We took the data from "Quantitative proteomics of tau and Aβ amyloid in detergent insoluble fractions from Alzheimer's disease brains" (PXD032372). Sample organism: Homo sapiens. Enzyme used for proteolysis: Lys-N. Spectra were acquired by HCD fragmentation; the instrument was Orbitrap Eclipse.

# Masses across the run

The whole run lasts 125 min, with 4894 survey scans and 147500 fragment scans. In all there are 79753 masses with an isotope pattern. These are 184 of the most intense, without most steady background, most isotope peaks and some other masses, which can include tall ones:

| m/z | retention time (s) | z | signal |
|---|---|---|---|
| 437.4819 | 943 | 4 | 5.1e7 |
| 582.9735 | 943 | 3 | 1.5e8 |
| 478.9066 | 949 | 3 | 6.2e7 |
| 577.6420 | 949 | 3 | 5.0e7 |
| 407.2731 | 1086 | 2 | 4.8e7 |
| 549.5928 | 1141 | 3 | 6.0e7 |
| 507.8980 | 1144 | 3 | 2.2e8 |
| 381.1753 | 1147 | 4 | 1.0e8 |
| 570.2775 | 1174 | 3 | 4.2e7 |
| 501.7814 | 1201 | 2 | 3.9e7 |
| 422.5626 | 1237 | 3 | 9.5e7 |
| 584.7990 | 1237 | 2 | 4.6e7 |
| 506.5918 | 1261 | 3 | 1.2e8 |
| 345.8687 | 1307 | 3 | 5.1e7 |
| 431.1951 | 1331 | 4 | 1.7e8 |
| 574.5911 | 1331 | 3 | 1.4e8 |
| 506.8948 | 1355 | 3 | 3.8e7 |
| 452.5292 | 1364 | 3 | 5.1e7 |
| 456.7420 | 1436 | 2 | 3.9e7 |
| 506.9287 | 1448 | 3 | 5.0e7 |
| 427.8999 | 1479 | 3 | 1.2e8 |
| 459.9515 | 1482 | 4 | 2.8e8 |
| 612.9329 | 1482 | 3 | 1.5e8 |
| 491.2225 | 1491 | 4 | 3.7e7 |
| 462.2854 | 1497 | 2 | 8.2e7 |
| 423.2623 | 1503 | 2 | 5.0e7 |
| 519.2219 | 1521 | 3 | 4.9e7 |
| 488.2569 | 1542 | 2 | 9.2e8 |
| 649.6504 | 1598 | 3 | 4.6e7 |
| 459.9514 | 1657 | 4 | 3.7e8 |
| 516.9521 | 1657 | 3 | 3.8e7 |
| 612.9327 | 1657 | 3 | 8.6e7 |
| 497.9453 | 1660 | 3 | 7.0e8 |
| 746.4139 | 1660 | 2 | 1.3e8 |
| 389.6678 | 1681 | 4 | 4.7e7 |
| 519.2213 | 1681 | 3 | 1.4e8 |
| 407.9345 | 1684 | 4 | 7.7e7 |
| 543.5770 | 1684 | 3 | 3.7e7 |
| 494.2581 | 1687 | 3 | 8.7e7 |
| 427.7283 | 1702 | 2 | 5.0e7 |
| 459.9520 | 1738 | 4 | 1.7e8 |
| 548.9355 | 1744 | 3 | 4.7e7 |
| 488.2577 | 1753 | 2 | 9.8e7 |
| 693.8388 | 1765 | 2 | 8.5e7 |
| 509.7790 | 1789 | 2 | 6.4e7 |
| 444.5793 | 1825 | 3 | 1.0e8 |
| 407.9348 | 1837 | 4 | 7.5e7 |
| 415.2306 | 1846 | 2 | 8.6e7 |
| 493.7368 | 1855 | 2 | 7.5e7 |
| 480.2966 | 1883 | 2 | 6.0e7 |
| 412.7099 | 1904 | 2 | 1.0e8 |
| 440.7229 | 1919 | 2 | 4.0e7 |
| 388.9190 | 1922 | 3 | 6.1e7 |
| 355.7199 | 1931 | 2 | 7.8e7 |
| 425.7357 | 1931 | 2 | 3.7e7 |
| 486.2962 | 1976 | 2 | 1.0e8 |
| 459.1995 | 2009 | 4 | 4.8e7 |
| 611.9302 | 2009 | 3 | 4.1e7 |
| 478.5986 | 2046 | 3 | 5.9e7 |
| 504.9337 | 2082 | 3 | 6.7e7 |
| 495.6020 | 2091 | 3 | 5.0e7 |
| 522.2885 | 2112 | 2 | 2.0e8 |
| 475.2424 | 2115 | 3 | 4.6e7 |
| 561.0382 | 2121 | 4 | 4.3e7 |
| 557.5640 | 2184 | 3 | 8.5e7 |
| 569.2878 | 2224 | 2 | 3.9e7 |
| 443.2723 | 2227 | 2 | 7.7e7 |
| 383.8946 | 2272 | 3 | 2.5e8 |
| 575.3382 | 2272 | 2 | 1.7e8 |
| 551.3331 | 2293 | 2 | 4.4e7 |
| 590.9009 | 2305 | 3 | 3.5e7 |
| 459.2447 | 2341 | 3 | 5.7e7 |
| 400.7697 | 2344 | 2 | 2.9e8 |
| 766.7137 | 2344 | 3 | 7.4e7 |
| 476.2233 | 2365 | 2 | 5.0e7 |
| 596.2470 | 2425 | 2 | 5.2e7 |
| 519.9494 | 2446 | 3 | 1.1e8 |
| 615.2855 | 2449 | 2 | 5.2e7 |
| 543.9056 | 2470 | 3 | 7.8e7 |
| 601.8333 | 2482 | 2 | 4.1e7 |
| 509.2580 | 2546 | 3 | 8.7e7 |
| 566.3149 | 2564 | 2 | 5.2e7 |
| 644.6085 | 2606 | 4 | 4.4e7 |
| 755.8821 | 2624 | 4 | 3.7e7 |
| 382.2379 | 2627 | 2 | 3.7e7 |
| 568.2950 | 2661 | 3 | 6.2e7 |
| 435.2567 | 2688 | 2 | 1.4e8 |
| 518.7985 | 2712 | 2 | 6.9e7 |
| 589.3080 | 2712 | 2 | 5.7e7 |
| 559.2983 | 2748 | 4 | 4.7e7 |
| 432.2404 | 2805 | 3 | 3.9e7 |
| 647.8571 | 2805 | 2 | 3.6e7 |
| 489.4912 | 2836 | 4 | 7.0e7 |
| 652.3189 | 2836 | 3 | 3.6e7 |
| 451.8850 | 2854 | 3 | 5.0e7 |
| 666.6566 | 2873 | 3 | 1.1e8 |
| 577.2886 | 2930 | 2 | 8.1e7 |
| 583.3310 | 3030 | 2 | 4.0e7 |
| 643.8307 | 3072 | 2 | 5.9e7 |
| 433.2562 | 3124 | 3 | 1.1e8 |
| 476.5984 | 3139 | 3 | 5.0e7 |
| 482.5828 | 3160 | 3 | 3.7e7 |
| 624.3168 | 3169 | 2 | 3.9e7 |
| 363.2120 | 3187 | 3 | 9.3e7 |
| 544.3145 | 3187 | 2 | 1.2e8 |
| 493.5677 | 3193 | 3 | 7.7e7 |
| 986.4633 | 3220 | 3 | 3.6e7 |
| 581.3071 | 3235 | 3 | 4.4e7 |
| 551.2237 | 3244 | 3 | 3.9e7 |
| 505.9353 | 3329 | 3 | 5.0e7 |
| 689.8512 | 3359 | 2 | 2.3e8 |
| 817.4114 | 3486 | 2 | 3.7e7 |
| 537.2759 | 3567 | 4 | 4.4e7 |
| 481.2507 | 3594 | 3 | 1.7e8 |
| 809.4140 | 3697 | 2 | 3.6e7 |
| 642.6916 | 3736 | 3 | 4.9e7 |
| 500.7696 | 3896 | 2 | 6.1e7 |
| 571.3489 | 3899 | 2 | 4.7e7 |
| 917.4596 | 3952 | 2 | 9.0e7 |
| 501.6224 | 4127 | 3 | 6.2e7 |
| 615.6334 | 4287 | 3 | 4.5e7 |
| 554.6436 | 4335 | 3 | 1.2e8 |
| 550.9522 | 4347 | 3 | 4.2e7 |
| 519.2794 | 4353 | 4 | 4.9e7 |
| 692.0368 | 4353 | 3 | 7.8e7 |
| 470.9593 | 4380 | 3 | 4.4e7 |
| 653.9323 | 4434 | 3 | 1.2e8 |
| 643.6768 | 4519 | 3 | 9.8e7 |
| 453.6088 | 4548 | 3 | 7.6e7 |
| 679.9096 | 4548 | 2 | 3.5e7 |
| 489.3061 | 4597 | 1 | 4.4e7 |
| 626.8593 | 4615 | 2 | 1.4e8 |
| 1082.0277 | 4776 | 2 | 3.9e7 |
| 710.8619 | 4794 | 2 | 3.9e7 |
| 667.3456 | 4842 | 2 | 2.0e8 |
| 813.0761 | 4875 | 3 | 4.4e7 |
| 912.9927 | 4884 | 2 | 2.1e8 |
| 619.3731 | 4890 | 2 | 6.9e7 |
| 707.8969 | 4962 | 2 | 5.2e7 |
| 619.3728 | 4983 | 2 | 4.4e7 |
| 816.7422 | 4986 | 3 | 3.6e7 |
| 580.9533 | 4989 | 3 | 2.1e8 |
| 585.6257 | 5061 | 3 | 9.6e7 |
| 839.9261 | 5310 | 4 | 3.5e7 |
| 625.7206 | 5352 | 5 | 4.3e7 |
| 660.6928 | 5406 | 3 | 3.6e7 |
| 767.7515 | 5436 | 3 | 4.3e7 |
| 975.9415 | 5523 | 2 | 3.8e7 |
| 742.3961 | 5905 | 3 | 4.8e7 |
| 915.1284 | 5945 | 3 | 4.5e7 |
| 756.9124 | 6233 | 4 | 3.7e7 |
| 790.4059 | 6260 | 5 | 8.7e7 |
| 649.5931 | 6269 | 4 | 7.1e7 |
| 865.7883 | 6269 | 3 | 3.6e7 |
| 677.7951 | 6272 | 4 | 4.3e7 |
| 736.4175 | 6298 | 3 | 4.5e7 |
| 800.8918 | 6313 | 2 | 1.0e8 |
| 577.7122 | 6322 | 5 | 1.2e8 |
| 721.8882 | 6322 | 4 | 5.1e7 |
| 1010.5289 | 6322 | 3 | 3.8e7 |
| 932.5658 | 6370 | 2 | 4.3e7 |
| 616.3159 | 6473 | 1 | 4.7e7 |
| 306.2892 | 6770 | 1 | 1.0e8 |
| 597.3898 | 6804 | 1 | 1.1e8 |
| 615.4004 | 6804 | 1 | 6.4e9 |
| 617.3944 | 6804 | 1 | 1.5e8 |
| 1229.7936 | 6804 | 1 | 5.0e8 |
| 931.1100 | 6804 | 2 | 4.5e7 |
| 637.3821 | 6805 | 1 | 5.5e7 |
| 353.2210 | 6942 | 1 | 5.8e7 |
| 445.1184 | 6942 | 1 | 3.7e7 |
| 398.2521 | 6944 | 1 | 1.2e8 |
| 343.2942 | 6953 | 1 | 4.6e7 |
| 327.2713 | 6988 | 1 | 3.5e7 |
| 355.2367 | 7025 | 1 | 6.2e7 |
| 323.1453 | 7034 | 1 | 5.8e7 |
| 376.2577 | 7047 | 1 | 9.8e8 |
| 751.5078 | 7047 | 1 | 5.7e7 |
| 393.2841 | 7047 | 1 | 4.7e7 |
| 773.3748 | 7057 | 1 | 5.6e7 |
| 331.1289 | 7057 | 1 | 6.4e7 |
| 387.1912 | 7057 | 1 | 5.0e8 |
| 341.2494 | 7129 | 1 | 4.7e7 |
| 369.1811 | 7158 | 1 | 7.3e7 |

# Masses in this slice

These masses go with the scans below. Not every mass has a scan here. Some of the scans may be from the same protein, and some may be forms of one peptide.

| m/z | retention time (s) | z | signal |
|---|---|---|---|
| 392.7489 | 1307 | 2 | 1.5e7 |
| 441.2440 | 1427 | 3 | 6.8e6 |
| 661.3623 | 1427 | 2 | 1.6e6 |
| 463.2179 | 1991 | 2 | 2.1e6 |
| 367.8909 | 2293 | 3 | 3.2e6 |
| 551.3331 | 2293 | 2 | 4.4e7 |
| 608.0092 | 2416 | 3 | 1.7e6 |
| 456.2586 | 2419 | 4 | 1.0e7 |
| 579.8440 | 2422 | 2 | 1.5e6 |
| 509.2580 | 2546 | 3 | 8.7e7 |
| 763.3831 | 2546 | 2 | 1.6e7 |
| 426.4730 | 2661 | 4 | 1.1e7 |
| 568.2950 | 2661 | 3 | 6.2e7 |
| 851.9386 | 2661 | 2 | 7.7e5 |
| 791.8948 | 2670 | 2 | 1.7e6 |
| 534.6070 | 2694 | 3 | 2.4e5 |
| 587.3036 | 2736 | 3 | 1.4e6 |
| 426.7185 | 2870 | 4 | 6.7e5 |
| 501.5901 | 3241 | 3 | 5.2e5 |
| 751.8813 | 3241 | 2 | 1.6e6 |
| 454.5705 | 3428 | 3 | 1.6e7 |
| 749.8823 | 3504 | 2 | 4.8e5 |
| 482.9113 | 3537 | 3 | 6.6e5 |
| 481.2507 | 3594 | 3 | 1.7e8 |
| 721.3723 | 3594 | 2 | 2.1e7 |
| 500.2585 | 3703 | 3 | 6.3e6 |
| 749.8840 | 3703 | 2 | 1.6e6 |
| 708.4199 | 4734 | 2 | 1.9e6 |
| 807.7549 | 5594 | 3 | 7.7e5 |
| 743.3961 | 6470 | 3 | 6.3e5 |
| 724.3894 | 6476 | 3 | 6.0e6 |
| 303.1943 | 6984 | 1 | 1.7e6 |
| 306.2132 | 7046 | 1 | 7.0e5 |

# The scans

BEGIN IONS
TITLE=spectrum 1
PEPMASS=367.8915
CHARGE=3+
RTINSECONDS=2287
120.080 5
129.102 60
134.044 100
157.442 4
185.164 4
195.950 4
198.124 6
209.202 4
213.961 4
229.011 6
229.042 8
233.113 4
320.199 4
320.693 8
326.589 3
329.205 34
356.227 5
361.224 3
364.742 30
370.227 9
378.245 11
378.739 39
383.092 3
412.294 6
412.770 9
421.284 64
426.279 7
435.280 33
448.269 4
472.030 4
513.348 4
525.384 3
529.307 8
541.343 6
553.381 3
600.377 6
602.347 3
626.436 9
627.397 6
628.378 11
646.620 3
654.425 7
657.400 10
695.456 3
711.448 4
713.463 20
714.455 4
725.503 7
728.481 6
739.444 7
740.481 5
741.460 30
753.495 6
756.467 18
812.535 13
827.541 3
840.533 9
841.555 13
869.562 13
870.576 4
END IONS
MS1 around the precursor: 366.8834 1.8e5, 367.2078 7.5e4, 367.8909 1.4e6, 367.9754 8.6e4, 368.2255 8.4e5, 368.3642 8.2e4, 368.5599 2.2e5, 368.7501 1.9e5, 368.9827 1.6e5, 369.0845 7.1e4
Candidate peptides:
1) KSTLARVIVD - strong
Fragment matches: 134.044 [y(1) +D]; 233.113 [y(2) +V]; 657.400 [b(6)]; 329.205 [b(6)^2+]; 756.467 [b(7) +V]; 378.739 [b(7)^2+]; 869.562 [b(8) +I]; 435.280 [b(8)^2+]; 198.124 [b(2)-H2O]; 320.199 [b(6)-H2O^2+]; 320.693 [b(6)-NH3^2+]; 739.444 [b(7)-NH3]; 370.227 [b(7)-NH3^2+]; 426.279 [b(8)-H2O^2+]; 841.555 [a(8)]

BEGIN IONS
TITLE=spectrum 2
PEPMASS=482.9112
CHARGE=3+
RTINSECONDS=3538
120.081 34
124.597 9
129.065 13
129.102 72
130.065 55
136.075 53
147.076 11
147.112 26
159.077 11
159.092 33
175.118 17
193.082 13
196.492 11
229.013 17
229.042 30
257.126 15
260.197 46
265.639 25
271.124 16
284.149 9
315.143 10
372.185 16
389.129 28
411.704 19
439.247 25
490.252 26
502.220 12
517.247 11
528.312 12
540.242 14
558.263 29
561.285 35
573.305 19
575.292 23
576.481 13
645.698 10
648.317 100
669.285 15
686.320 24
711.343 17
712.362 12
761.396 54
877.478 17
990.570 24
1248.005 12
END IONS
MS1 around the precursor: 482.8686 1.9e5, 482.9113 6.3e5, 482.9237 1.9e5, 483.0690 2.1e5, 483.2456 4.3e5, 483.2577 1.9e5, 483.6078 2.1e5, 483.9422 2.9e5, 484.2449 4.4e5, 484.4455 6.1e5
Candidate peptides:
1) KN[Deamidated]QWQLSADDLK - moderate
2) KNQ[Deamidated]WQLSADDLK - very weak
Fragment matches for the leading candidate: 147.112 [y(1) +K]; 260.197 [y(2) +L]; 490.252 [y(4) +DD]; 561.285 [y(5) +A]; 648.317 [y(6) +S]; 761.396 [y(7) +L]; 372.185 [b(3) +KN[Deamidated]Q]; 558.263 [b(4) +W]; 686.320 [b(5) +Q]; 129.102 [y(1)-H2O]; 271.124 [b(4)-NH3^2+]; 389.129 [internal SADD]; 159.092 [imm W]

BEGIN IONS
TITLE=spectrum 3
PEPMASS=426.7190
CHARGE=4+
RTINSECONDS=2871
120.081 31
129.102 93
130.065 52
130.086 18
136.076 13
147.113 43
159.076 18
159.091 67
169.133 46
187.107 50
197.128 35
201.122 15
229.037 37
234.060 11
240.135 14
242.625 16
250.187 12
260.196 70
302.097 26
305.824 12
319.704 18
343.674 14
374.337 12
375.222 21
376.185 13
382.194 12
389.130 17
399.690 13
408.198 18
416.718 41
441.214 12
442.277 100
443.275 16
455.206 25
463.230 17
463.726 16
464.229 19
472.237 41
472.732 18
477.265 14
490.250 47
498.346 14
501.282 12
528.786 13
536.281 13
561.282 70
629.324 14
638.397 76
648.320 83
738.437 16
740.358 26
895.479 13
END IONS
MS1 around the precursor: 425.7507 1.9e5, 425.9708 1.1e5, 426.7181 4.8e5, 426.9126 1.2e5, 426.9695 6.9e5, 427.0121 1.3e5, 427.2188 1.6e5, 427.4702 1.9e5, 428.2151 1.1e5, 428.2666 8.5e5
Candidate peptides:
1) KEKN[Deamidated]QWQLSADDLK - moderate
2) KEKNQ[Deamidated]WQLSADDLK - very weak
Fragment matches for the leading candidate: 147.113 [y(1) +K]; 260.196 [y(2) +L]; 375.222 [y(3) +D]; 490.250 [y(4) +D]; 561.282 [y(5) +A]; 648.320 [y(6) +S]; 629.324 [b(5)]; 472.237 [b(7)^2+ +WQ]; 129.102 [y(1)-H2O]; 130.086 [y(1)-NH3]; 240.135 [b(2)-H2O]; 242.625 [b(4)-NH3^2+]; 399.690 [b(6)-NH3^2+]; 463.230 [b(7)-H2O^2+]; 463.726 [b(7)-NH3^2+]; 302.097 [internal ADD]; 389.130 [internal SADD]; 159.091 [imm W]

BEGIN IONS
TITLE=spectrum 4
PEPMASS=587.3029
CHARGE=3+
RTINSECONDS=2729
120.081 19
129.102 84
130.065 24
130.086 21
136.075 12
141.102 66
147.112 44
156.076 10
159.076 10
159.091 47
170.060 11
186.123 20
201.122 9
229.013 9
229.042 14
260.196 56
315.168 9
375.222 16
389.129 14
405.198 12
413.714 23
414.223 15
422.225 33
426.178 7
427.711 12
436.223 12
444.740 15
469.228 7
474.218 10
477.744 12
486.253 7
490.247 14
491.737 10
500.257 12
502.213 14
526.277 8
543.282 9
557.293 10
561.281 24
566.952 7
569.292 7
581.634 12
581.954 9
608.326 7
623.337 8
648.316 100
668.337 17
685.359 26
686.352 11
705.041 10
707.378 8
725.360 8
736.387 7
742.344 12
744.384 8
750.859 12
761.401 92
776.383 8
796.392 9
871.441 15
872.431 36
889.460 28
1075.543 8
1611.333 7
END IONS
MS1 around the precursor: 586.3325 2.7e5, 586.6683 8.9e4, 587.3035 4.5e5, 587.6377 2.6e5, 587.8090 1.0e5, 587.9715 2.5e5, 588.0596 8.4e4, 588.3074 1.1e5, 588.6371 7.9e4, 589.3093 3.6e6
Candidate peptides:
1) [Carbamidomethyl]-KEKNQWQLSADDLK - weak
2) K[Carbamidomethyl]EKNQWQLSADDLK - very weak
Fragment matches for the leading candidate: 147.112 [y(1) +K]; 260.196 [y(2) +L]; 375.222 [y(3) +D]; 490.247 [y(4) +D]; 561.281 [y(5) +A]; 648.316 [y(6) +S]; 761.401 [y(7) +L]; 889.460 [y(8) +Q]; 1075.543 [y(9) +W]; 186.123 [b(1) +[Carbamidomethyl]-K]; 315.168 [b(2) +E]; 557.293 [b(4) +KN]; 685.359 [b(5) +Q]; 871.441 [b(6) +W]; 436.223 [b(6)^2+]; 500.257 [b(7)^2+ +Q]; 750.859 [b(12)^2+]; 129.102 [y(1)-H2O]; 130.086 [y(1)-NH3]; 543.282 [y(5)-H2O]; 744.384 [y(7)-NH3]; 872.431 [y(8)-NH3]; 668.337 [b(5)-NH3]; 427.711 [b(6)-NH3^2+]; 491.737 [b(7)-NH3^2+]; 742.344 [b(12)-NH3^2+]; 581.634 [parent-NH3^3+]; 159.076 [internal SA]; 201.122 [internal LS]; 389.129 [internal SADD]; 159.091 [imm W]

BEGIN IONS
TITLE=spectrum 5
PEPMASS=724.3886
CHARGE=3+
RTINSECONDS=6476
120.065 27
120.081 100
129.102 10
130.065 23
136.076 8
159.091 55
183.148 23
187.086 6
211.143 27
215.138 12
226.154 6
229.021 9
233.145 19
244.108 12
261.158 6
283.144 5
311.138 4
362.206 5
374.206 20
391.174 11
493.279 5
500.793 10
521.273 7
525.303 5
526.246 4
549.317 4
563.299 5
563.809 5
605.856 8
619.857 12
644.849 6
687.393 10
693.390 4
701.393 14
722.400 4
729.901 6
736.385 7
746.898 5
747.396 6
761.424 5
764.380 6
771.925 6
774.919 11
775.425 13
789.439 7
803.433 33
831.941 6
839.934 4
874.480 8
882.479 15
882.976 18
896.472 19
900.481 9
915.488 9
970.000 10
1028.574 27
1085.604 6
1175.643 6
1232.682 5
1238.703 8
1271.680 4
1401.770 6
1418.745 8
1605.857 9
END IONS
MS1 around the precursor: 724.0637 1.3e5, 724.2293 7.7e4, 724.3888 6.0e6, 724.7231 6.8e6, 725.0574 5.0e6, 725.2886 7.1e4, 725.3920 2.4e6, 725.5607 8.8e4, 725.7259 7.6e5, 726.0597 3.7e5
Candidate peptides:
1) KPGLEKDFLPLYFGWFLT - very strong
Fragment matches: 120.065 [y(1) +T]; 233.145 [y(2) +L]; 226.154 [b(2) +KP]; 525.303 [b(5) +GLE]; 915.488 [b(8) +KDF]; 1028.574 [b(9) +L]; 1238.703 [b(11) +PL]; 619.857 [b(11)^2+]; 1401.770 [b(12) +Y]; 701.393 [b(12)^2+]; 774.919 [b(13)^2+ +F]; 1605.857 [b(14) +G]; 803.433 [b(14)^2+]; 896.472 [b(15)^2+ +W]; 970.000 [b(16)^2+ +F]; 215.138 [y(2)-H2O]; 362.206 [y(3)-H2O]; 183.148 [internal LP-CO]; 211.143 [internal LP]; 244.108 [internal GW]; 261.158 [internal FL]; 283.144 [internal YF-CO]; 311.138 [internal YF]; 374.206 [internal PLY]; 391.174 [internal FGW]; 521.273 [internal PLYF]; 120.081 [imm F]; 136.076 [imm Y]; 159.091 [imm W]; 775.425 [b(13)^2+ isotope]

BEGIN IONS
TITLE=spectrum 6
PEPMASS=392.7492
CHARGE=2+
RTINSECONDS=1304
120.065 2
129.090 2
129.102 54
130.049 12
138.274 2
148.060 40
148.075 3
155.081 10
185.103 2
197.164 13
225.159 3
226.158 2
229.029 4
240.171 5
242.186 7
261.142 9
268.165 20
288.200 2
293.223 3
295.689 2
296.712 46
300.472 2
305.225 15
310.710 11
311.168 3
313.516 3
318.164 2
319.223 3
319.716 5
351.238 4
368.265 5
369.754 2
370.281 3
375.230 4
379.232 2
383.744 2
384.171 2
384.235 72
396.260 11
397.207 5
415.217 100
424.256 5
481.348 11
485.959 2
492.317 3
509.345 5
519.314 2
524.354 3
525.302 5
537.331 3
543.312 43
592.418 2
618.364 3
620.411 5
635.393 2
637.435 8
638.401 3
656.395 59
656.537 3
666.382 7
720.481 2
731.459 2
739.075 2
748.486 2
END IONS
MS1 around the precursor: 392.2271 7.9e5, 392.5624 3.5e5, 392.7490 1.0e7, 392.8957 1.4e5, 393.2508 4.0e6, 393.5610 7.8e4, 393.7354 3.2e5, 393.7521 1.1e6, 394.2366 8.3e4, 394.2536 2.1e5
Candidate peptides:
1) KLKPGLE - very strong
Fragment matches: 148.060 [y(1) +E]; 261.142 [y(2) +L]; 318.164 [y(3) +G]; 415.217 [y(4) +P]; 543.312 [y(5) +K]; 656.395 [y(6) +L]; 242.186 [b(2) +KL]; 370.281 [b(3) +K]; 524.354 [b(5) +PG]; 637.435 [b(6) +L]; 319.223 [b(6)^2+]; 130.049 [y(1)-H2O]; 397.207 [y(4)-H2O]; 525.302 [y(5)-H2O]; 225.159 [b(2)-NH3]; 620.411 [b(6)-NH3]; 310.710 [b(6)-NH3^2+]; 383.744 [parent-H2O^2+]; 384.235 [parent-NH3^2+]; 155.081 [internal PG]; 268.165 [internal PGL]; 396.260 [internal LKPG]

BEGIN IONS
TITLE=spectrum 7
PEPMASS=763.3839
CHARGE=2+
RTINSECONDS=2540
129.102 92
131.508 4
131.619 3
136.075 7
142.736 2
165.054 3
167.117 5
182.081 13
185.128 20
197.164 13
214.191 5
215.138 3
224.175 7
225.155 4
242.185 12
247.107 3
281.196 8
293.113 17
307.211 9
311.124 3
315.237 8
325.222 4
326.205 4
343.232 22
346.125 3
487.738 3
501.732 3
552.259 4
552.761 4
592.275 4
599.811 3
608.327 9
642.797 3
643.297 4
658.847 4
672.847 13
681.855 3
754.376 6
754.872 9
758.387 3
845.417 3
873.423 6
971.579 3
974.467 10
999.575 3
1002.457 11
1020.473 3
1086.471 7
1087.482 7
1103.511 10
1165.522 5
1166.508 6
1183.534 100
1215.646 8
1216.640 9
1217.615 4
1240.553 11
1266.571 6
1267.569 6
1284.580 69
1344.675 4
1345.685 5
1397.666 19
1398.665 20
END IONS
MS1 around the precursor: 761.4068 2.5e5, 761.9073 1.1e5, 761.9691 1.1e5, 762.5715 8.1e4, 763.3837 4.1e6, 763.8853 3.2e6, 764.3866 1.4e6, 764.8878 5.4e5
Candidate peptides:
1) KITPGARGAFSEEY - very strong
Fragment matches: 182.081 [y(1) +Y]; 311.124 [y(2) +E]; 1086.471 [y(10)]; 1183.534 [y(11) +P]; 592.275 [y(11)^2+]; 1284.580 [y(12) +T]; 642.797 [y(12)^2+]; 1397.666 [y(13) +I]; 242.185 [b(2) +KI]; 343.232 [b(3) +T]; 999.575 [b(10)]; 1215.646 [b(12) +SE]; 608.327 [b(12)^2+]; 1344.675 [b(13) +E]; 672.847 [b(13)^2+]; 293.113 [y(2)-H2O]; 1165.522 [y(11)-H2O]; 1166.508 [y(11)-NH3]; 1266.571 [y(12)-H2O]; 1267.569 [y(12)-NH3]; 224.175 [b(2)-H2O]; 225.155 [b(2)-NH3]; 325.222 [b(3)-H2O]; 326.205 [b(3)-NH3]; 599.811 [b(12)-NH3^2+]; 214.191 [a(2)]; 315.237 [a(3)]; 971.579 [a(10)]; 754.376 [parent-H2O^2+]; 754.872 [parent-NH3^2+]; 215.138 [internal IT]; 346.125 [internal SEE]; 136.075 [imm Y]; 643.297 [y(12)^2+ isotope]; 1087.482 [y(10) isotope]; 1216.640 [b(12) isotope]; 1345.685 [b(13) isotope]; 1398.665 [y(13) isotope]

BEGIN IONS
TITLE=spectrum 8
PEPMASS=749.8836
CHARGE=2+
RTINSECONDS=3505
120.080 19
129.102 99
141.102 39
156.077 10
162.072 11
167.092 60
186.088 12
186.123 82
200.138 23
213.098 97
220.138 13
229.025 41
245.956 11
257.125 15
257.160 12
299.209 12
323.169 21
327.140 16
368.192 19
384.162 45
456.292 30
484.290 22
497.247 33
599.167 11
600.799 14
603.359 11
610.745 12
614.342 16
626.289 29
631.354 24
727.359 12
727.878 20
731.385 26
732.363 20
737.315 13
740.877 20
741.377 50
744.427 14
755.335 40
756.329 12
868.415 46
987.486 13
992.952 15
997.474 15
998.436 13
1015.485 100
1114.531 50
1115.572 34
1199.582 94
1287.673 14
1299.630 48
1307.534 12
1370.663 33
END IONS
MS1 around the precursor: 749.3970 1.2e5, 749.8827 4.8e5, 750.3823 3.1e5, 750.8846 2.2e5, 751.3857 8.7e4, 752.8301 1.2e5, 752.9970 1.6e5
Candidate peptides:
1) KAGQVFLEELGNH[Carbamidomethyl] - moderate
Fragment matches: 213.098 [y(1) +H[Carbamidomethyl]]; 327.140 [y(2) +N]; 384.162 [y(3) +G]; 497.247 [y(4) +L]; 626.289 [y(5) +E]; 755.335 [y(6) +E]; 868.415 [y(7) +L]; 1015.485 [y(8) +F]; 1299.630 [y(11) +GQV]; 1370.663 [y(12) +A]; 200.138 [b(2) +KA]; 257.160 [b(3) +G]; 484.290 [b(5) +QV]; 631.354 [b(6) +F]; 737.315 [y(6)-H2O]; 997.474 [y(8)-H2O]; 368.192 [b(4)-NH3]; 456.292 [a(5)]; 603.359 [a(6)]; 740.877 [parent-H2O^2+]; 741.377 [parent-NH3^2+]; 186.088 [internal GQ]; 257.125 [internal AGQ]; 120.080 [imm F]

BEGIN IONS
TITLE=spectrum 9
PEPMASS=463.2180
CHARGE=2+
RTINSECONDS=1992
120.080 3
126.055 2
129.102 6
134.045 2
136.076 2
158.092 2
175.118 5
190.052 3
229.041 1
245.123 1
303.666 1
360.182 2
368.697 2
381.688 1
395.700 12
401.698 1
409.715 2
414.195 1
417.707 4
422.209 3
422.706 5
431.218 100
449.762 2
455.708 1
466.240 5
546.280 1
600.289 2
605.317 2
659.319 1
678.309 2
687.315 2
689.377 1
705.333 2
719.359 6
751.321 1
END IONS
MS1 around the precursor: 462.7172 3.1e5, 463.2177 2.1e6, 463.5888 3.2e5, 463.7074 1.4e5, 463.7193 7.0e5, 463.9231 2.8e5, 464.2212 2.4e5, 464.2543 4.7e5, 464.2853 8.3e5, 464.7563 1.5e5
Candidate peptides:
1) [Acetyl]-M[Oxidation]NRGFSR - very strong
Fragment matches: 175.118 [y(1) +R]; 466.240 [y(4) +GFS]; 368.697 [y(6)^2+ +NR]; 190.052 [b(1) +[Acetyl]-M[Oxidation]]; 751.321 [b(6)]; 158.092 [y(1)-NH3]; 245.123 [y(2)-NH3]; 605.317 [y(5)-NH3]; 719.359 [y(6)-NH3]; 360.182 [y(6)-NH3^2+]; 600.289 [b(5)-CH4SO]; 687.315 [b(6)-CH4SO]; 431.218 [parent-CH4SO^2+]; 120.080 [imm F]

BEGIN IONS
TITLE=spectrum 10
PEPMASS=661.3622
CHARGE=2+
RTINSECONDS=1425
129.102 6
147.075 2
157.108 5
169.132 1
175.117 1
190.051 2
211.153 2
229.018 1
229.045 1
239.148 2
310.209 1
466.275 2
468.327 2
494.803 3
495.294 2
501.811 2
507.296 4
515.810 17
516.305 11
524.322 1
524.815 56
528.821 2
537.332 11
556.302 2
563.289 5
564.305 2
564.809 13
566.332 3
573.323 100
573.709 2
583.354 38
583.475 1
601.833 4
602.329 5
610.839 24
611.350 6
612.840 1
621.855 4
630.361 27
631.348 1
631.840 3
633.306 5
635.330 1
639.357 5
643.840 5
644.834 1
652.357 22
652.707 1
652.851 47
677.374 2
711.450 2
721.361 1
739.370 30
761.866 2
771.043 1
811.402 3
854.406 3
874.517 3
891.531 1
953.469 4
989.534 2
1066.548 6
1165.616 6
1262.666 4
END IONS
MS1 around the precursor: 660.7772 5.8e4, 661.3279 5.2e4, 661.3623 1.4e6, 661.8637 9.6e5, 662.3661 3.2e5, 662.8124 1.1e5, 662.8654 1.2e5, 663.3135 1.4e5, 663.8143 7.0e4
Candidate peptides:
1) RVIVDKYRDGT - very strong
Fragment matches: 739.370 [y(6)]; 953.469 [y(8) +VD]; 1066.548 [y(9) +I]; 1165.616 [y(10) +V]; 468.327 [b(4)]; 583.354 [b(5) +D]; 711.450 [b(6) +K]; 874.517 [b(7) +Y]; 515.810 [b(8)^2+ +R]; 573.323 [b(9)^2+ +D]; 601.833 [b(10)^2+ +G]; 721.361 [y(6)-H2O]; 239.148 [b(2)-NH3]; 566.332 [b(5)-NH3]; 507.296 [b(8)-NH3^2+]; 564.809 [b(9)-NH3^2+]; 652.357 [parent-H2O^2+]; 652.851 [parent-NH3^2+]; 563.289 [internal DKYR]

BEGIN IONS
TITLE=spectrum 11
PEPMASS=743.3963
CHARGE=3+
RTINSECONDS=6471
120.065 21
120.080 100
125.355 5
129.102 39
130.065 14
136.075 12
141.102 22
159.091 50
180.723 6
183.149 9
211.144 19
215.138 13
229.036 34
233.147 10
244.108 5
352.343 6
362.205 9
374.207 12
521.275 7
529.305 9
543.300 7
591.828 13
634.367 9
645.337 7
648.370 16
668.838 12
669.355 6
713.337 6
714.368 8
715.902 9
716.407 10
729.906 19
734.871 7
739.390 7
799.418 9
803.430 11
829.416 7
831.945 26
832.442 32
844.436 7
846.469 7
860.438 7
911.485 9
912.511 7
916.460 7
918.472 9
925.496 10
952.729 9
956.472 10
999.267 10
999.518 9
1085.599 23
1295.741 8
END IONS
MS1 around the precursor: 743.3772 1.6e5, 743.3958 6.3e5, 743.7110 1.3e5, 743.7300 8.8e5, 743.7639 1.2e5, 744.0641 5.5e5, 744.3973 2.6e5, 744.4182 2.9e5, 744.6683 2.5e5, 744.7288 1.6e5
Candidate peptides:
1) KPGLEKD[Carbamidomethyl]FLPLYFGWFLT - very weak
2) KPGLEK[Carbamidomethyl]DFLPLYFGWFLT - very weak
3) KPGLE[Carbamidomethyl]KDFLPLYFGWFLT - very weak
Fragment matches for the leading candidate: 120.065 [y(1) +T]; 233.147 [y(2) +L]; 1085.599 [b(9)]; 543.300 [b(9)^2+]; 591.828 [b(10)^2+ +P]; 1295.741 [b(11) +L]; 648.370 [b(11)^2+]; 729.906 [b(12)^2+ +Y]; 803.430 [b(13)^2+ +F]; 831.945 [b(14)^2+ +G]; 215.138 [y(2)-H2O]; 362.205 [y(3)-H2O]; 916.460 [b(15)-NH3^2+]; 183.149 [internal LP-CO]; 211.144 [internal LP]; 244.108 [internal GW]; 374.207 [internal PLY]; 521.275 [internal PLYF]; 120.080 [imm F]; 136.075 [imm Y]; 159.091 [imm W]; 832.442 [b(14)^2+ isotope]

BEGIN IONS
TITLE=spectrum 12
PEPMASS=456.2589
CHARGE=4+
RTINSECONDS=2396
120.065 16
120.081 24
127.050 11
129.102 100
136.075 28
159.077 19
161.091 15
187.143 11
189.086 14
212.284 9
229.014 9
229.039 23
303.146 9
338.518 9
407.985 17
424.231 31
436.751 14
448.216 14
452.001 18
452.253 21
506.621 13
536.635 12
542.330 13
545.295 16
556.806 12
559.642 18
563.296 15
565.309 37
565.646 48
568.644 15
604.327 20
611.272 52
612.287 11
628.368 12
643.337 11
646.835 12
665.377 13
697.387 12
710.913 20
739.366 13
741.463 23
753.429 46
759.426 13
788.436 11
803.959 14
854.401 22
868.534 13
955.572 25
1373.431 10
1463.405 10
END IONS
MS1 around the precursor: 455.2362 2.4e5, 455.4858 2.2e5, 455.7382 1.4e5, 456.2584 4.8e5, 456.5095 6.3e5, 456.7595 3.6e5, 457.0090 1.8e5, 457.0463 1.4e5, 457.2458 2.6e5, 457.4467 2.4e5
Candidate peptides:
1) KSTLARVIVDKYRDGT - very strong
Fragment matches: 120.065 [y(1) +T]; 448.216 [y(4) +RDG]; 611.272 [y(5) +Y]; 739.366 [y(6) +K]; 854.401 [y(7) +D]; 753.429 [y(13)^2+]; 803.959 [y(14)^2+ +T]; 565.309 [y(15)^3+ +S]; 542.330 [b(10)^2+]; 159.077 [y(2)-H2O]; 452.001 [parent-NH3^4+]; 563.296 [internal DKYR]; 136.075 [imm Y]; 452.253 [parent-NH3^4+ isotope]; 565.646 [y(15)^3+ isotope]

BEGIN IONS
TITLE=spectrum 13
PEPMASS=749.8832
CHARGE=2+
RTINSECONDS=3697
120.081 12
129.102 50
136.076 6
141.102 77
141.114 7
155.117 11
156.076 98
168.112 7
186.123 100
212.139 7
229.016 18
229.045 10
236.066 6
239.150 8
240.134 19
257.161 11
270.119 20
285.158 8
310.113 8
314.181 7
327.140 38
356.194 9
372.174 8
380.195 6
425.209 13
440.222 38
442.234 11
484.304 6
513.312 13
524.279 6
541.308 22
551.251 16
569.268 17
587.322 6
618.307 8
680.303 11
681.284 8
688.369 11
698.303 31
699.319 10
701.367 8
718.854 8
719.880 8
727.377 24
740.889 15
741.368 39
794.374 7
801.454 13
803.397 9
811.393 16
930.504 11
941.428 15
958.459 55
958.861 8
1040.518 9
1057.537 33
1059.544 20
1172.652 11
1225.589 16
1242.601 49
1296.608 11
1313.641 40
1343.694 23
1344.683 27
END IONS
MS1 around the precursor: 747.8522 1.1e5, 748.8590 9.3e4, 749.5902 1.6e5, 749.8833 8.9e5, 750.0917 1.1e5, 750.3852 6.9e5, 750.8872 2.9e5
Candidate peptides:
1) [Carbamidomethyl]-KAGQVFLEELGNH - strong
Fragment matches: 156.076 [y(1) +H]; 270.119 [y(2) +N]; 327.140 [y(3) +G]; 440.222 [y(4) +L]; 569.268 [y(5) +E]; 698.303 [y(6) +E]; 811.393 [y(7) +L]; 958.459 [y(8) +F]; 1057.537 [y(9) +V]; 1242.601 [y(11) +GQ]; 1313.641 [y(12) +A]; 186.123 [b(1) +[Carbamidomethyl]-K]; 257.161 [b(2) +A]; 314.181 [b(3) +G]; 442.234 [b(4) +Q]; 541.308 [b(5) +V]; 688.369 [b(6) +F]; 801.454 [b(7) +L]; 930.504 [b(8) +E]; 1059.544 [b(9) +E]; 1343.694 [b(12) +LGN]; 310.113 [y(3)-NH3]; 551.251 [y(5)-H2O]; 680.303 [y(6)-H2O]; 681.284 [y(6)-NH3]; 794.374 [y(7)-NH3]; 941.428 [y(8)-NH3]; 1040.518 [y(9)-NH3]; 1225.589 [y(11)-NH3]; 1296.608 [y(12)-NH3]; 239.150 [b(2)-H2O]; 240.134 [b(2)-NH3]; 425.209 [b(4)-NH3]; 524.279 [b(5)-NH3]; 513.312 [a(5)]; 740.889 [parent-H2O^2+]; 741.368 [parent-NH3^2+]; 356.194 [internal AGQV]; 372.174 [internal LEE]; 120.081 [imm F]

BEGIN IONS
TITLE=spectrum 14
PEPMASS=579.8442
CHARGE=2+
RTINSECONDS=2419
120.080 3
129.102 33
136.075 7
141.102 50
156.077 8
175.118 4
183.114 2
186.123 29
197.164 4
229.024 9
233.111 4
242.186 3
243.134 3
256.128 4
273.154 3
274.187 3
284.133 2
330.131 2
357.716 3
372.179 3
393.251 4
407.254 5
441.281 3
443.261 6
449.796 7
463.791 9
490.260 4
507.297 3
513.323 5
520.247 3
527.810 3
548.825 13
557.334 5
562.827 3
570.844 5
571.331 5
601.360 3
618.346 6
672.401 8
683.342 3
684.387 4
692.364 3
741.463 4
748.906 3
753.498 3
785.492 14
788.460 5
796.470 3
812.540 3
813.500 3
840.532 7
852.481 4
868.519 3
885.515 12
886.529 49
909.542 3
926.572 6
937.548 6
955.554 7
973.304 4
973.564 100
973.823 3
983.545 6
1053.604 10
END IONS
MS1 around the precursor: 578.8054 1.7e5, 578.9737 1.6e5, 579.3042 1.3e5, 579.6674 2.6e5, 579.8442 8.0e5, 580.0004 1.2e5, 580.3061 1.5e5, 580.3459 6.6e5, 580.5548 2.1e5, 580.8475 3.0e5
Relative to scan 1, the neutral mass is about 57.02 Da heavier. Recurring here: scan 1's y(2). Moved by the same mass, divided by the ion's charge: scan 1's b(6)^2+ to 357.716 (b(7)^2+ here), b(7) to 813.500 (b(8) here), b(7)^2+ to 407.254 (b(8)^2+ here), b(8) to 926.572 (b(9) here), b(8)^2+ to 463.791 (b(9)^2+ here).
Candidate peptides:
1) GKSTLARVIVD - strong
Fragment matches: 233.111 [y(2) +VD]; 601.360 [y(5) +RVI]; 672.401 [y(6) +A]; 785.492 [y(7) +L]; 393.251 [y(7)^2+]; 886.529 [y(8) +T]; 973.564 [y(9) +S]; 186.123 [b(2) +GK]; 273.154 [b(3) +S]; 357.716 [b(7)^2+]; 813.500 [b(8) +V]; 407.254 [b(8)^2+]; 926.572 [b(9) +I]; 463.791 [b(9)^2+]; 513.323 [b(10)^2+ +V]; 868.519 [y(8)-H2O]; 955.554 [y(9)-H2O]; 256.128 [b(3)-NH3]; 796.470 [b(8)-NH3]; 909.542 [b(9)-NH3]; 570.844 [parent-H2O^2+]; 571.331 [parent-NH3^2+]

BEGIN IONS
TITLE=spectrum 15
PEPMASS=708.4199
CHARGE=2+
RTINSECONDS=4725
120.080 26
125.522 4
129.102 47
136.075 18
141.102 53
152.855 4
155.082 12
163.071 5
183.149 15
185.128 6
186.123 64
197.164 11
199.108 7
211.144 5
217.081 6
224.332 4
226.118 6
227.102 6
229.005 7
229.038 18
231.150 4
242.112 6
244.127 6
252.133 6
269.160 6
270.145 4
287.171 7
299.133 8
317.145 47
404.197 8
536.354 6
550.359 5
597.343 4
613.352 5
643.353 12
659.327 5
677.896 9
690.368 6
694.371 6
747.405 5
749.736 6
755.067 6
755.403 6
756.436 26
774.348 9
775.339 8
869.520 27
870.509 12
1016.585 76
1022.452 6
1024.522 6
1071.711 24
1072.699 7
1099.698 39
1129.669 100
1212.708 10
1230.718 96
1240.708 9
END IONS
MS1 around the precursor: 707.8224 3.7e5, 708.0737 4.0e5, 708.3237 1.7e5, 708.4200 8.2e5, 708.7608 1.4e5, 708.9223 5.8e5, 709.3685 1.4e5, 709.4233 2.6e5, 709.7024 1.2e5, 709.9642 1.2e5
Candidate peptides:
1) K[Carbamidomethyl]TLFILRGLPGSG - weak
2) [Carbamidomethyl]-KTLFILRGLPGSG - weak
Fragment matches for the leading candidate: 163.071 [y(2) +SG]; 317.145 [y(4) +PG]; 643.353 [y(7) +RGL]; 756.436 [y(8) +L]; 869.520 [y(9) +I]; 1016.585 [y(10) +F]; 1129.669 [y(11) +L]; 1230.718 [y(12) +T]; 287.171 [b(2) +K[Carbamidomethyl]T]; 1099.698 [b(9)]; 299.133 [y(4)-H2O]; 1212.708 [y(12)-H2O]; 269.160 [b(2)-H2O]; 270.145 [b(2)-NH3]; 155.082 [internal PG]; 183.149 [internal LP-CO]; 211.144 [internal LP]; 242.112 [internal PGS]; 120.080 [imm F]

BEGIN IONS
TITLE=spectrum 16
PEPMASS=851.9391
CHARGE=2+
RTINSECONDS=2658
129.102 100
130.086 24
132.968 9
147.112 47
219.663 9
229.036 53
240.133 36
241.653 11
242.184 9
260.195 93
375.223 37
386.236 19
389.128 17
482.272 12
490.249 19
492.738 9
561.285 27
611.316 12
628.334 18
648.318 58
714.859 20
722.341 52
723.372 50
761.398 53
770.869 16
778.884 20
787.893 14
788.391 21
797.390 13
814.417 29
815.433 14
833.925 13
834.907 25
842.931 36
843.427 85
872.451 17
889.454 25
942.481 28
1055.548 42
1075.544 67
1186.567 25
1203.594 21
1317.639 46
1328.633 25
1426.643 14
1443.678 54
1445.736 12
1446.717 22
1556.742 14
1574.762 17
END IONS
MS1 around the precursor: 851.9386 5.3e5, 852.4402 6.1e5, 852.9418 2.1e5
Candidate peptides:
1) KEKNQWQLSADDLK - very strong
Fragment matches: 147.112 [y(1) +K]; 260.195 [y(2) +L]; 375.223 [y(3) +D]; 490.249 [y(4) +D]; 561.285 [y(5) +A]; 648.318 [y(6) +S]; 761.398 [y(7) +L]; 889.454 [y(8) +Q]; 1075.544 [y(9) +W]; 1203.594 [y(10) +Q]; 1317.639 [y(11) +N]; 1445.736 [y(12) +K]; 723.372 [y(12)^2+]; 1574.762 [y(13) +E]; 787.893 [y(13)^2+]; 386.236 [b(3) +KEK]; 628.334 [b(5) +NQ]; 814.417 [b(6) +W]; 942.481 [b(7) +Q]; 1055.548 [b(8) +L]; 1328.633 [b(11) +SAD]; 1443.678 [b(12) +D]; 722.341 [b(12)^2+]; 1556.742 [b(13) +L]; 778.884 [b(13)^2+]; 129.102 [y(1)-H2O]; 130.086 [y(1)-NH3]; 242.184 [y(2)-H2O]; 1186.567 [y(10)-NH3]; 714.859 [y(12)-NH3^2+]; 240.133 [b(2)-H2O]; 482.272 [b(4)-H2O]; 611.316 [b(5)-NH3]; 797.390 [b(6)-NH3]; 1426.643 [b(12)-NH3]; 842.931 [parent-H2O^2+]; 843.427 [parent-NH3^2+]; 389.128 [internal SADD]; 788.391 [y(13)^2+ isotope]

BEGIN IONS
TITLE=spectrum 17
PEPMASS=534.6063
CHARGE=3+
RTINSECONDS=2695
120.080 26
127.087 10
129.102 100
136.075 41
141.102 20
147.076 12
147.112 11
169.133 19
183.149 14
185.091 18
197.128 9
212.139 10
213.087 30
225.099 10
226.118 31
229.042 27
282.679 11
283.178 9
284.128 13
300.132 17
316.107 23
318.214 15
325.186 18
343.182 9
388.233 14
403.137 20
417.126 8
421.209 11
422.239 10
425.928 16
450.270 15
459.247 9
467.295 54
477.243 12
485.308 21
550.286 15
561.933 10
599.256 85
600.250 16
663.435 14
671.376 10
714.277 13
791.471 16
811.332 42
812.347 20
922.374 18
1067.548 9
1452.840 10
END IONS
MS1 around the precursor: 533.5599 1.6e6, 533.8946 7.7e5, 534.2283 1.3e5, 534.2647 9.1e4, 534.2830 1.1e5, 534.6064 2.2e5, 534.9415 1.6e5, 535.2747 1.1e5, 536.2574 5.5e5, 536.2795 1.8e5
Candidate peptides:
1) KLPQPVQPDPVSHC[Carbamidomethyl] - very strong
Fragment matches: 316.107 [y(2) +HC[Carbamidomethyl]]; 403.137 [y(3) +S]; 599.256 [y(5) +PV]; 300.132 [y(5)^2+]; 714.277 [y(6) +D]; 811.332 [y(7) +P]; 467.295 [b(4)]; 282.679 [b(5)^2+ +P]; 791.471 [b(7) +VQ]; 922.374 [y(8)-NH3]; 450.270 [b(4)-NH3]; 325.186 [internal QPV]; 422.239 [internal PQPV]

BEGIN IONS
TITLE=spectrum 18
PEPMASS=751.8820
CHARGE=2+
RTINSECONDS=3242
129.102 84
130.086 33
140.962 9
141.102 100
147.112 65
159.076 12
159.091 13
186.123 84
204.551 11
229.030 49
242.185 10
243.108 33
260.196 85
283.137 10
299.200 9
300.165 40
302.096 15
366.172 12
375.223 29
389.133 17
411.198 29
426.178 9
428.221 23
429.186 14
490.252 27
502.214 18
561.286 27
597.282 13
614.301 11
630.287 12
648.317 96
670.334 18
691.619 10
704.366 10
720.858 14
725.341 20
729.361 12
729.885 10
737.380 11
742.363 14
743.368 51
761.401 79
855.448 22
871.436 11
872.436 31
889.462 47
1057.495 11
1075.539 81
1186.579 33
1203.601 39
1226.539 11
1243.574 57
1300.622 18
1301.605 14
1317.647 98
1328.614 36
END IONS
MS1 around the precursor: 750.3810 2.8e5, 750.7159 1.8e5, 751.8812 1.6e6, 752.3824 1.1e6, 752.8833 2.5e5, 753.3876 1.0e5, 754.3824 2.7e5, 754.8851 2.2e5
Against scan 16, this peptide measures about 200.11 Da lighter. Shared peaks include that scan's y(4), y(5), y(6), y(7), y(8), y(9), y(10) and y(11). Moved by the same mass: scan 16's b(3) to 186.123 (b(1) here), b(5) to 428.221 (b(3) here), b(6) to 614.301 (b(4) here), b(7) to 742.363 (b(5) here), b(8) to 855.448 (b(6) here).
Candidate peptides:
1) [Carbamidomethyl]-KNQWQLSADDLK - strong
Fragment matches: 147.112 [y(1) +K]; 260.196 [y(2) +L]; 375.223 [y(3) +D]; 490.252 [y(4) +D]; 561.286 [y(5) +A]; 648.317 [y(6) +S]; 761.401 [y(7) +L]; 889.462 [y(8) +Q]; 1075.539 [y(9) +W]; 1203.601 [y(10) +Q]; 1317.647 [y(11) +N]; 186.123 [b(1) +[Carbamidomethyl]-K]; 300.165 [b(2) +N]; 428.221 [b(3) +Q]; 614.301 [b(4) +W]; 742.363 [b(5) +Q]; 855.448 [b(6) +L]; 1243.574 [b(10)]; 129.102 [y(1)-H2O]; 130.086 [y(1)-NH3]; 242.185 [y(2)-H2O]; 872.436 [y(8)-NH3]; 1186.579 [y(10)-NH3]; 1300.622 [y(11)-NH3]; 283.137 [b(2)-NH3]; 411.198 [b(3)-NH3]; 597.282 [b(4)-NH3]; 725.341 [b(5)-NH3]; 1226.539 [b(10)-NH3]; 743.368 [parent-NH3^2+]; 159.076 [internal SA]; 243.108 [internal NQ]; 302.096 [internal ADD]; 429.186 [internal NQW]; 159.091 [imm W]

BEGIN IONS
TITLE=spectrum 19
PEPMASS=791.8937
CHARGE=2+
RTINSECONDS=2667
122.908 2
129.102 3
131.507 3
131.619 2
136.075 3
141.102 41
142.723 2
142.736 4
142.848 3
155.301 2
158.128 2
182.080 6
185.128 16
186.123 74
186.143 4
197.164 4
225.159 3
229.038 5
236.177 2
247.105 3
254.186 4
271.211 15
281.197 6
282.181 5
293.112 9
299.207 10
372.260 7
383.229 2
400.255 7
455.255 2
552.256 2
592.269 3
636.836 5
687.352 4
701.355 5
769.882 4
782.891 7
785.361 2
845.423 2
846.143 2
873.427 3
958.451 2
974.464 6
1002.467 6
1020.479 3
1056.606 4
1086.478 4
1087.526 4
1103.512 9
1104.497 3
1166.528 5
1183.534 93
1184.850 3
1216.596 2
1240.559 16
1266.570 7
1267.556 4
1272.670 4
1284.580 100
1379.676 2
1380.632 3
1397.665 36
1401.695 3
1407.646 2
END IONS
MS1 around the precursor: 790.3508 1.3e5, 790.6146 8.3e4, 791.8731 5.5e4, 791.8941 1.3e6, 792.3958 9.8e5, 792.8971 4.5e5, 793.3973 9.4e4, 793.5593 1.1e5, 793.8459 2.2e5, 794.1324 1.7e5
Against scan 7, this peptide measures about 57.02 Da heavier. The peaks in common include that scan's y(1), y(10), y(11), y(11)^2+, y(12) and y(13). Shifted by that mass, divided by the ion's charge: scan 7's b(2) to 299.207, b(3) to 400.255, b(12) to 1272.670, b(12)^2+ to 636.836, b(13) to 1401.695.
Candidate peptides:
1) [Carbamidomethyl]-KITPGARGAFSEEY - weak
2) K[Carbamidomethyl]ITPGARGAFSEEY - very weak
Fragment matches for the leading candidate: 182.080 [y(1) +Y]; 1086.478 [y(10)]; 1183.534 [y(11) +P]; 592.269 [y(11)^2+]; 1284.580 [y(12) +T]; 1397.665 [y(13) +I]; 186.123 [b(1) +[Carbamidomethyl]-K]; 299.207 [b(2) +I]; 400.255 [b(3) +T]; 1272.670 [b(12)]; 636.836 [b(12)^2+]; 1401.695 [b(13) +E]; 701.355 [b(13)^2+]; 293.112 [y(2)-H2O]; 1266.570 [y(12)-H2O]; 1267.556 [y(12)-NH3]; 1380.632 [y(13)-NH3]; 281.197 [b(2)-H2O]; 282.181 [b(2)-NH3]; 383.229 [b(3)-NH3]; 158.128 [a(1)]; 271.211 [a(2)]; 372.260 [a(3)]; 782.891 [parent-H2O^2+]; 136.075 [imm Y]

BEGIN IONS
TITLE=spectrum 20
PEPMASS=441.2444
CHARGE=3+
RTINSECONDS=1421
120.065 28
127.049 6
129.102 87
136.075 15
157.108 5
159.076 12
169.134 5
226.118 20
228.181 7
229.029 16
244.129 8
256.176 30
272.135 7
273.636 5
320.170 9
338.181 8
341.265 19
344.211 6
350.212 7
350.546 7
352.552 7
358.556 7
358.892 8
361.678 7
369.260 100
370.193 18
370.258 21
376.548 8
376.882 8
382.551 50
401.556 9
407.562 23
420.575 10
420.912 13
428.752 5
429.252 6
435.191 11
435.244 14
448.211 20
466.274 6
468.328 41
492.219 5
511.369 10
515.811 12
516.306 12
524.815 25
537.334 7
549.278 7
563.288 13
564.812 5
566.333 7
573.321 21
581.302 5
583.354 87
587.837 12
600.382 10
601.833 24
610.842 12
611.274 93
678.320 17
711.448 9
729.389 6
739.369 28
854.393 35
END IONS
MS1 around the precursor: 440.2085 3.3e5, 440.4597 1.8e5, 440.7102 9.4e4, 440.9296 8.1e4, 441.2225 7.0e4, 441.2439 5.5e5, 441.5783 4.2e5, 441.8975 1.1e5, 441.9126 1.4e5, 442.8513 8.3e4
Same neutral mass as scan 10, at another charge and at about the same time. Recurring here: scan 10's b(4), b(5), b(6), b(8)^2+, b(9)^2+, b(10)^2+ and y(6).
Candidate peptides:
1) RVIVDKYRDGT - very strong
Fragment matches: 120.065 [y(1) +T]; 448.211 [y(4) +RDG]; 611.274 [y(5) +Y]; 739.369 [y(6) +K]; 370.193 [y(6)^2+]; 854.393 [y(7) +D]; 256.176 [b(2) +RV]; 369.260 [b(3) +I]; 468.328 [b(4) +V]; 583.354 [b(5) +D]; 711.448 [b(6) +K]; 515.811 [b(8)^2+ +YR]; 573.321 [b(9)^2+ +D]; 601.833 [b(10)^2+ +G]; 159.076 [y(2)-H2O]; 361.678 [y(6)-NH3^2+]; 566.333 [b(5)-NH3]; 428.752 [b(7)-H2O^2+]; 429.252 [b(7)-NH3^2+]; 564.812 [b(9)-NH3^2+]; 228.181 [a(2)]; 341.265 [a(3)]; 435.244 [parent-H2O^3+]; 244.129 [internal DK]; 272.135 [internal RD]; 320.170 [internal YR]; 492.219 [internal YRDG]; 563.288 [internal DKYR]; 136.075 [imm Y]

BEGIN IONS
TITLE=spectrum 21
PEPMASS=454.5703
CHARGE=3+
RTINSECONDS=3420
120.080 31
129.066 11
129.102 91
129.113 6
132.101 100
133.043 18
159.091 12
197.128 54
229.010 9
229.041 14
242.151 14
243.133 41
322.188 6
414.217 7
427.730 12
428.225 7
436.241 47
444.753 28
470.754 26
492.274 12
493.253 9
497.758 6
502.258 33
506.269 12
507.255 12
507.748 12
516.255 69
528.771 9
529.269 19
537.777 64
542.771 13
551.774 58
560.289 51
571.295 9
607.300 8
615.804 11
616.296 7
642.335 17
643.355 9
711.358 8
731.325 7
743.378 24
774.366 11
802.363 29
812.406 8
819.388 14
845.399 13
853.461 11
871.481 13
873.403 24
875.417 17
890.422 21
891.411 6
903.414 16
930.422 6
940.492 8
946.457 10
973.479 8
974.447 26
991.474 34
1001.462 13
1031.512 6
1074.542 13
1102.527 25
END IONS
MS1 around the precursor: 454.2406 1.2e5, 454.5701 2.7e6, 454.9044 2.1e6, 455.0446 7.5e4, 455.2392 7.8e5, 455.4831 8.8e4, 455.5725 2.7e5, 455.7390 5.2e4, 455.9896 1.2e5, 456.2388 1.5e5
Candidate peptides:
1) KTAWRLDC[Carbamidomethyl]AQL - very strong
Fragment matches: 132.101 [y(1) +L]; 643.355 [b(5)]; 322.188 [b(5)^2+]; 871.481 [b(7) +LD]; 436.241 [b(7)^2+]; 1031.512 [b(8) +C[Carbamidomethyl]]; 516.255 [b(8)^2+]; 1102.527 [b(9) +A]; 551.774 [b(9)^2+]; 615.804 [b(10)^2+ +Q]; 242.151 [y(2)-H2O]; 243.133 [y(2)-NH3]; 853.461 [b(7)-H2O]; 427.730 [b(7)-NH3^2+]; 507.255 [b(8)-H2O^2+]; 507.748 [b(8)-NH3^2+]; 542.771 [b(9)-H2O^2+]; 607.300 [b(10)-NH3^2+]; 1074.542 [a(9)]; 571.295 [internal WRLD]; 129.113 [imm R]; 133.043 [imm C(cam)]; 159.091 [imm W]

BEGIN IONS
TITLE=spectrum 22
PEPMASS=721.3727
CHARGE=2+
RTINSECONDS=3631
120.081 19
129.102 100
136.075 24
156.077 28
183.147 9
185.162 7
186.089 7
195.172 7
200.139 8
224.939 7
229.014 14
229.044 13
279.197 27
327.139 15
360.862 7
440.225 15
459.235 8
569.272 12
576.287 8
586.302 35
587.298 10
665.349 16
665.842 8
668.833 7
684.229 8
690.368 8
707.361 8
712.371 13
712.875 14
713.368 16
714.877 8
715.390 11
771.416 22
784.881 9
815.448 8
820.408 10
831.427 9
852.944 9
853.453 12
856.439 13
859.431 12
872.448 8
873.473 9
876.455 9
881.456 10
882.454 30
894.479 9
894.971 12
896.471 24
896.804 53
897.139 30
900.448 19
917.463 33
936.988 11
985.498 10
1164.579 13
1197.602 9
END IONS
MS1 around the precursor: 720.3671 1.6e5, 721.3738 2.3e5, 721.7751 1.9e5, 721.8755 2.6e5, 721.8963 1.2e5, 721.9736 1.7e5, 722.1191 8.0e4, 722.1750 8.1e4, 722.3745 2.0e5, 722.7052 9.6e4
Against scan 13, this peptide measures about 57.02 Da lighter. Shared peaks include scan 13's y(1), y(3), y(4) and y(5). Shifted by that mass: that scan's b(2) to 200.139, b(8) to 873.473.
Candidate peptides:
1) KAGQVFLEELGNH - strong
Fragment matches: 156.077 [y(1) +H]; 327.139 [y(3) +GN]; 440.225 [y(4) +L]; 569.272 [y(5) +E]; 200.139 [b(2) +KA]; 873.473 [b(8)]; 985.498 [b(9)-NH3]; 712.371 [parent-H2O^2+]; 712.875 [parent-NH3^2+]; 120.081 [imm F]

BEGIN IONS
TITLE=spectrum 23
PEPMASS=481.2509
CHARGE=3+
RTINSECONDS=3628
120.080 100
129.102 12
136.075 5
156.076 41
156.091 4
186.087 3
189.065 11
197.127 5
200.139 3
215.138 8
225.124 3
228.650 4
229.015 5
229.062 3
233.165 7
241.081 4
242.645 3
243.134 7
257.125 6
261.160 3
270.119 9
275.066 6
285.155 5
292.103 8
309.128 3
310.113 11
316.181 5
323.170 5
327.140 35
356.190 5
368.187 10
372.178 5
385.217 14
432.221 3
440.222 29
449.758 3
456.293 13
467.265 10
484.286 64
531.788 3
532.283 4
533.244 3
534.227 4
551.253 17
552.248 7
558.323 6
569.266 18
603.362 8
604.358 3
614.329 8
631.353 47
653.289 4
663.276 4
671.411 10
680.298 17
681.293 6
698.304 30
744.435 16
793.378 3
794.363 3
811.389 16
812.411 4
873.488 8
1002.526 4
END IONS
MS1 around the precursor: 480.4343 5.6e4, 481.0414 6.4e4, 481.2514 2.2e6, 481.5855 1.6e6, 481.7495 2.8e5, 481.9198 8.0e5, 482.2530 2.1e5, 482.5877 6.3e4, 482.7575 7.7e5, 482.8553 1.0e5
Same neutral mass as scan 22, at another charge and at about the same time. Shared peaks include that scan's b(2), b(8), y(1), y(3), y(4) and y(5).
Candidate peptides:
1) KAGQVFLEELGNH - very strong
Fragment matches: 156.076 [y(1) +H]; 270.119 [y(2) +N]; 327.140 [y(3) +G]; 440.222 [y(4) +L]; 569.266 [y(5) +E]; 698.304 [y(6) +E]; 811.389 [y(7) +L]; 200.139 [b(2) +KA]; 385.217 [b(4) +GQ]; 484.286 [b(5) +V]; 242.645 [b(5)^2+]; 631.353 [b(6) +F]; 316.181 [b(6)^2+]; 744.435 [b(7) +L]; 873.488 [b(8) +E]; 1002.526 [b(9) +E]; 309.128 [y(3)-H2O]; 310.113 [y(3)-NH3]; 551.253 [y(5)-H2O]; 680.298 [y(6)-H2O]; 793.378 [y(7)-H2O]; 794.363 [y(7)-NH3]; 120.080 [b(3)-H2O^2+]; 368.187 [b(4)-NH3]; 467.265 [b(5)-NH3]; 614.329 [b(6)-NH3]; 456.293 [a(5)]; 603.362 [a(6)]; 186.087 [internal GQ]; 215.138 [internal LE-CO]; 225.124 [internal LE-H2O]; 233.165 [internal FL-CO]; 243.134 [internal LE]; 257.125 [internal AGQ]; 261.160 [internal FL]; 285.155 [internal GQV]; 356.190 [internal AGQV]; 372.178 [internal LEE]; 432.221 [internal GQVF]

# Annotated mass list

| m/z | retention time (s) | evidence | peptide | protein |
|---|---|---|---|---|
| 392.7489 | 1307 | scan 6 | KLKPGLE | CNP |
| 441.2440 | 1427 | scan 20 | RVIVDKYRDGT | CNP |
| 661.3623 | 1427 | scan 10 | RVIVDKYRDGT | CNP |
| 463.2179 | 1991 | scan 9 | [Acetyl]-M[Oxidation]NRGFSR | CNP |
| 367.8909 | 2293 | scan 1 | KSTLARVIVD | CNP |
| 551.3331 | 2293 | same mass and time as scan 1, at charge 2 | KSTLARVIVD | CNP |
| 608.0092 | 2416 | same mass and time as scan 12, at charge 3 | KSTLARVIVDKYRDGT | CNP |
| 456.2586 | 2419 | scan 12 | KSTLARVIVDKYRDGT | CNP |
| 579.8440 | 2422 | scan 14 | GKSTLARVIVD | - |
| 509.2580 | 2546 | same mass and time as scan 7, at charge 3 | KITPGARGAFSEEY | CNP |
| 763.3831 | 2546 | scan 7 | KITPGARGAFSEEY | CNP |
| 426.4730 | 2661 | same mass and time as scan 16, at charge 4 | KEKNQWQLSADDLK | CNP |
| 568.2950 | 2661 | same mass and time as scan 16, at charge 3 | KEKNQWQLSADDLK | CNP |
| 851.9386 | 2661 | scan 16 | KEKNQWQLSADDLK | CNP |
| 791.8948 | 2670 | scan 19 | [Carbamidomethyl]-KITPGARGAFSEEY (site uncertain) | CNP |
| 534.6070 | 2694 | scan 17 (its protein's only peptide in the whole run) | KLPQPVQPDPVSHC[Carbamidomethyl] | ITGB1 (rests on one peptide) |
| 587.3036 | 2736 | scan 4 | [Carbamidomethyl]-KEKNQWQLSADDLK (uncertain) | CNP, if the peptide is right |
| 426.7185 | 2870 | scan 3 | KEKN[Deamidated]QWQLSADDLK (site uncertain) | CNP |
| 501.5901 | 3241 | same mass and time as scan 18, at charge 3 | [Carbamidomethyl]-KNQWQLSADDLK | CNP |
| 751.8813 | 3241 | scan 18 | [Carbamidomethyl]-KNQWQLSADDLK | CNP |
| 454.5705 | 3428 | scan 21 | KTAWRLDC[Carbamidomethyl]AQL | CNP |
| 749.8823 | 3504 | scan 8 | KAGQVFLEELGNH[Carbamidomethyl] (uncertain) | CNP, if the peptide is right |
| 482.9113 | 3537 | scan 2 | KN[Deamidated]QWQLSADDLK (site uncertain) | CNP |
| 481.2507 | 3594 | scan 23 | KAGQVFLEELGNH | CNP |
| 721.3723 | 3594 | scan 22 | KAGQVFLEELGNH | CNP |
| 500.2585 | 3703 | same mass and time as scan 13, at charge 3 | [Carbamidomethyl]-KAGQVFLEELGNH | CNP |
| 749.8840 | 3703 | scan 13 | [Carbamidomethyl]-KAGQVFLEELGNH | CNP |
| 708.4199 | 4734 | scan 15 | K[Carbamidomethyl]TLFILRGLPGSG (site uncertain) | CNP |
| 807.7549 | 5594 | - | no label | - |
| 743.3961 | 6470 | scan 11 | KPGLEKD[Carbamidomethyl]FLPLYFGWFLT (only a guess) | CNP, if the peptide is right |
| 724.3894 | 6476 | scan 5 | KPGLEKDFLPLYFGWFLT | CNP |
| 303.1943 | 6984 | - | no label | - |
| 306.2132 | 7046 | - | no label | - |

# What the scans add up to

- Scans 1, 2, 3, 5, 6, 7, 9, 10, 12, 13, 15, 16, 18, 19, 20, 21, 22 and 23: 12 peptides of 2',3'-cyclic-nucleotide 3'-phosphodiesterase (CNP, P09543). These scans cover residues 1-7, 50-78, 87-100, 151-195 and 204-216 of its 421 residues. Scans 4, 8 and 11 may belong here too.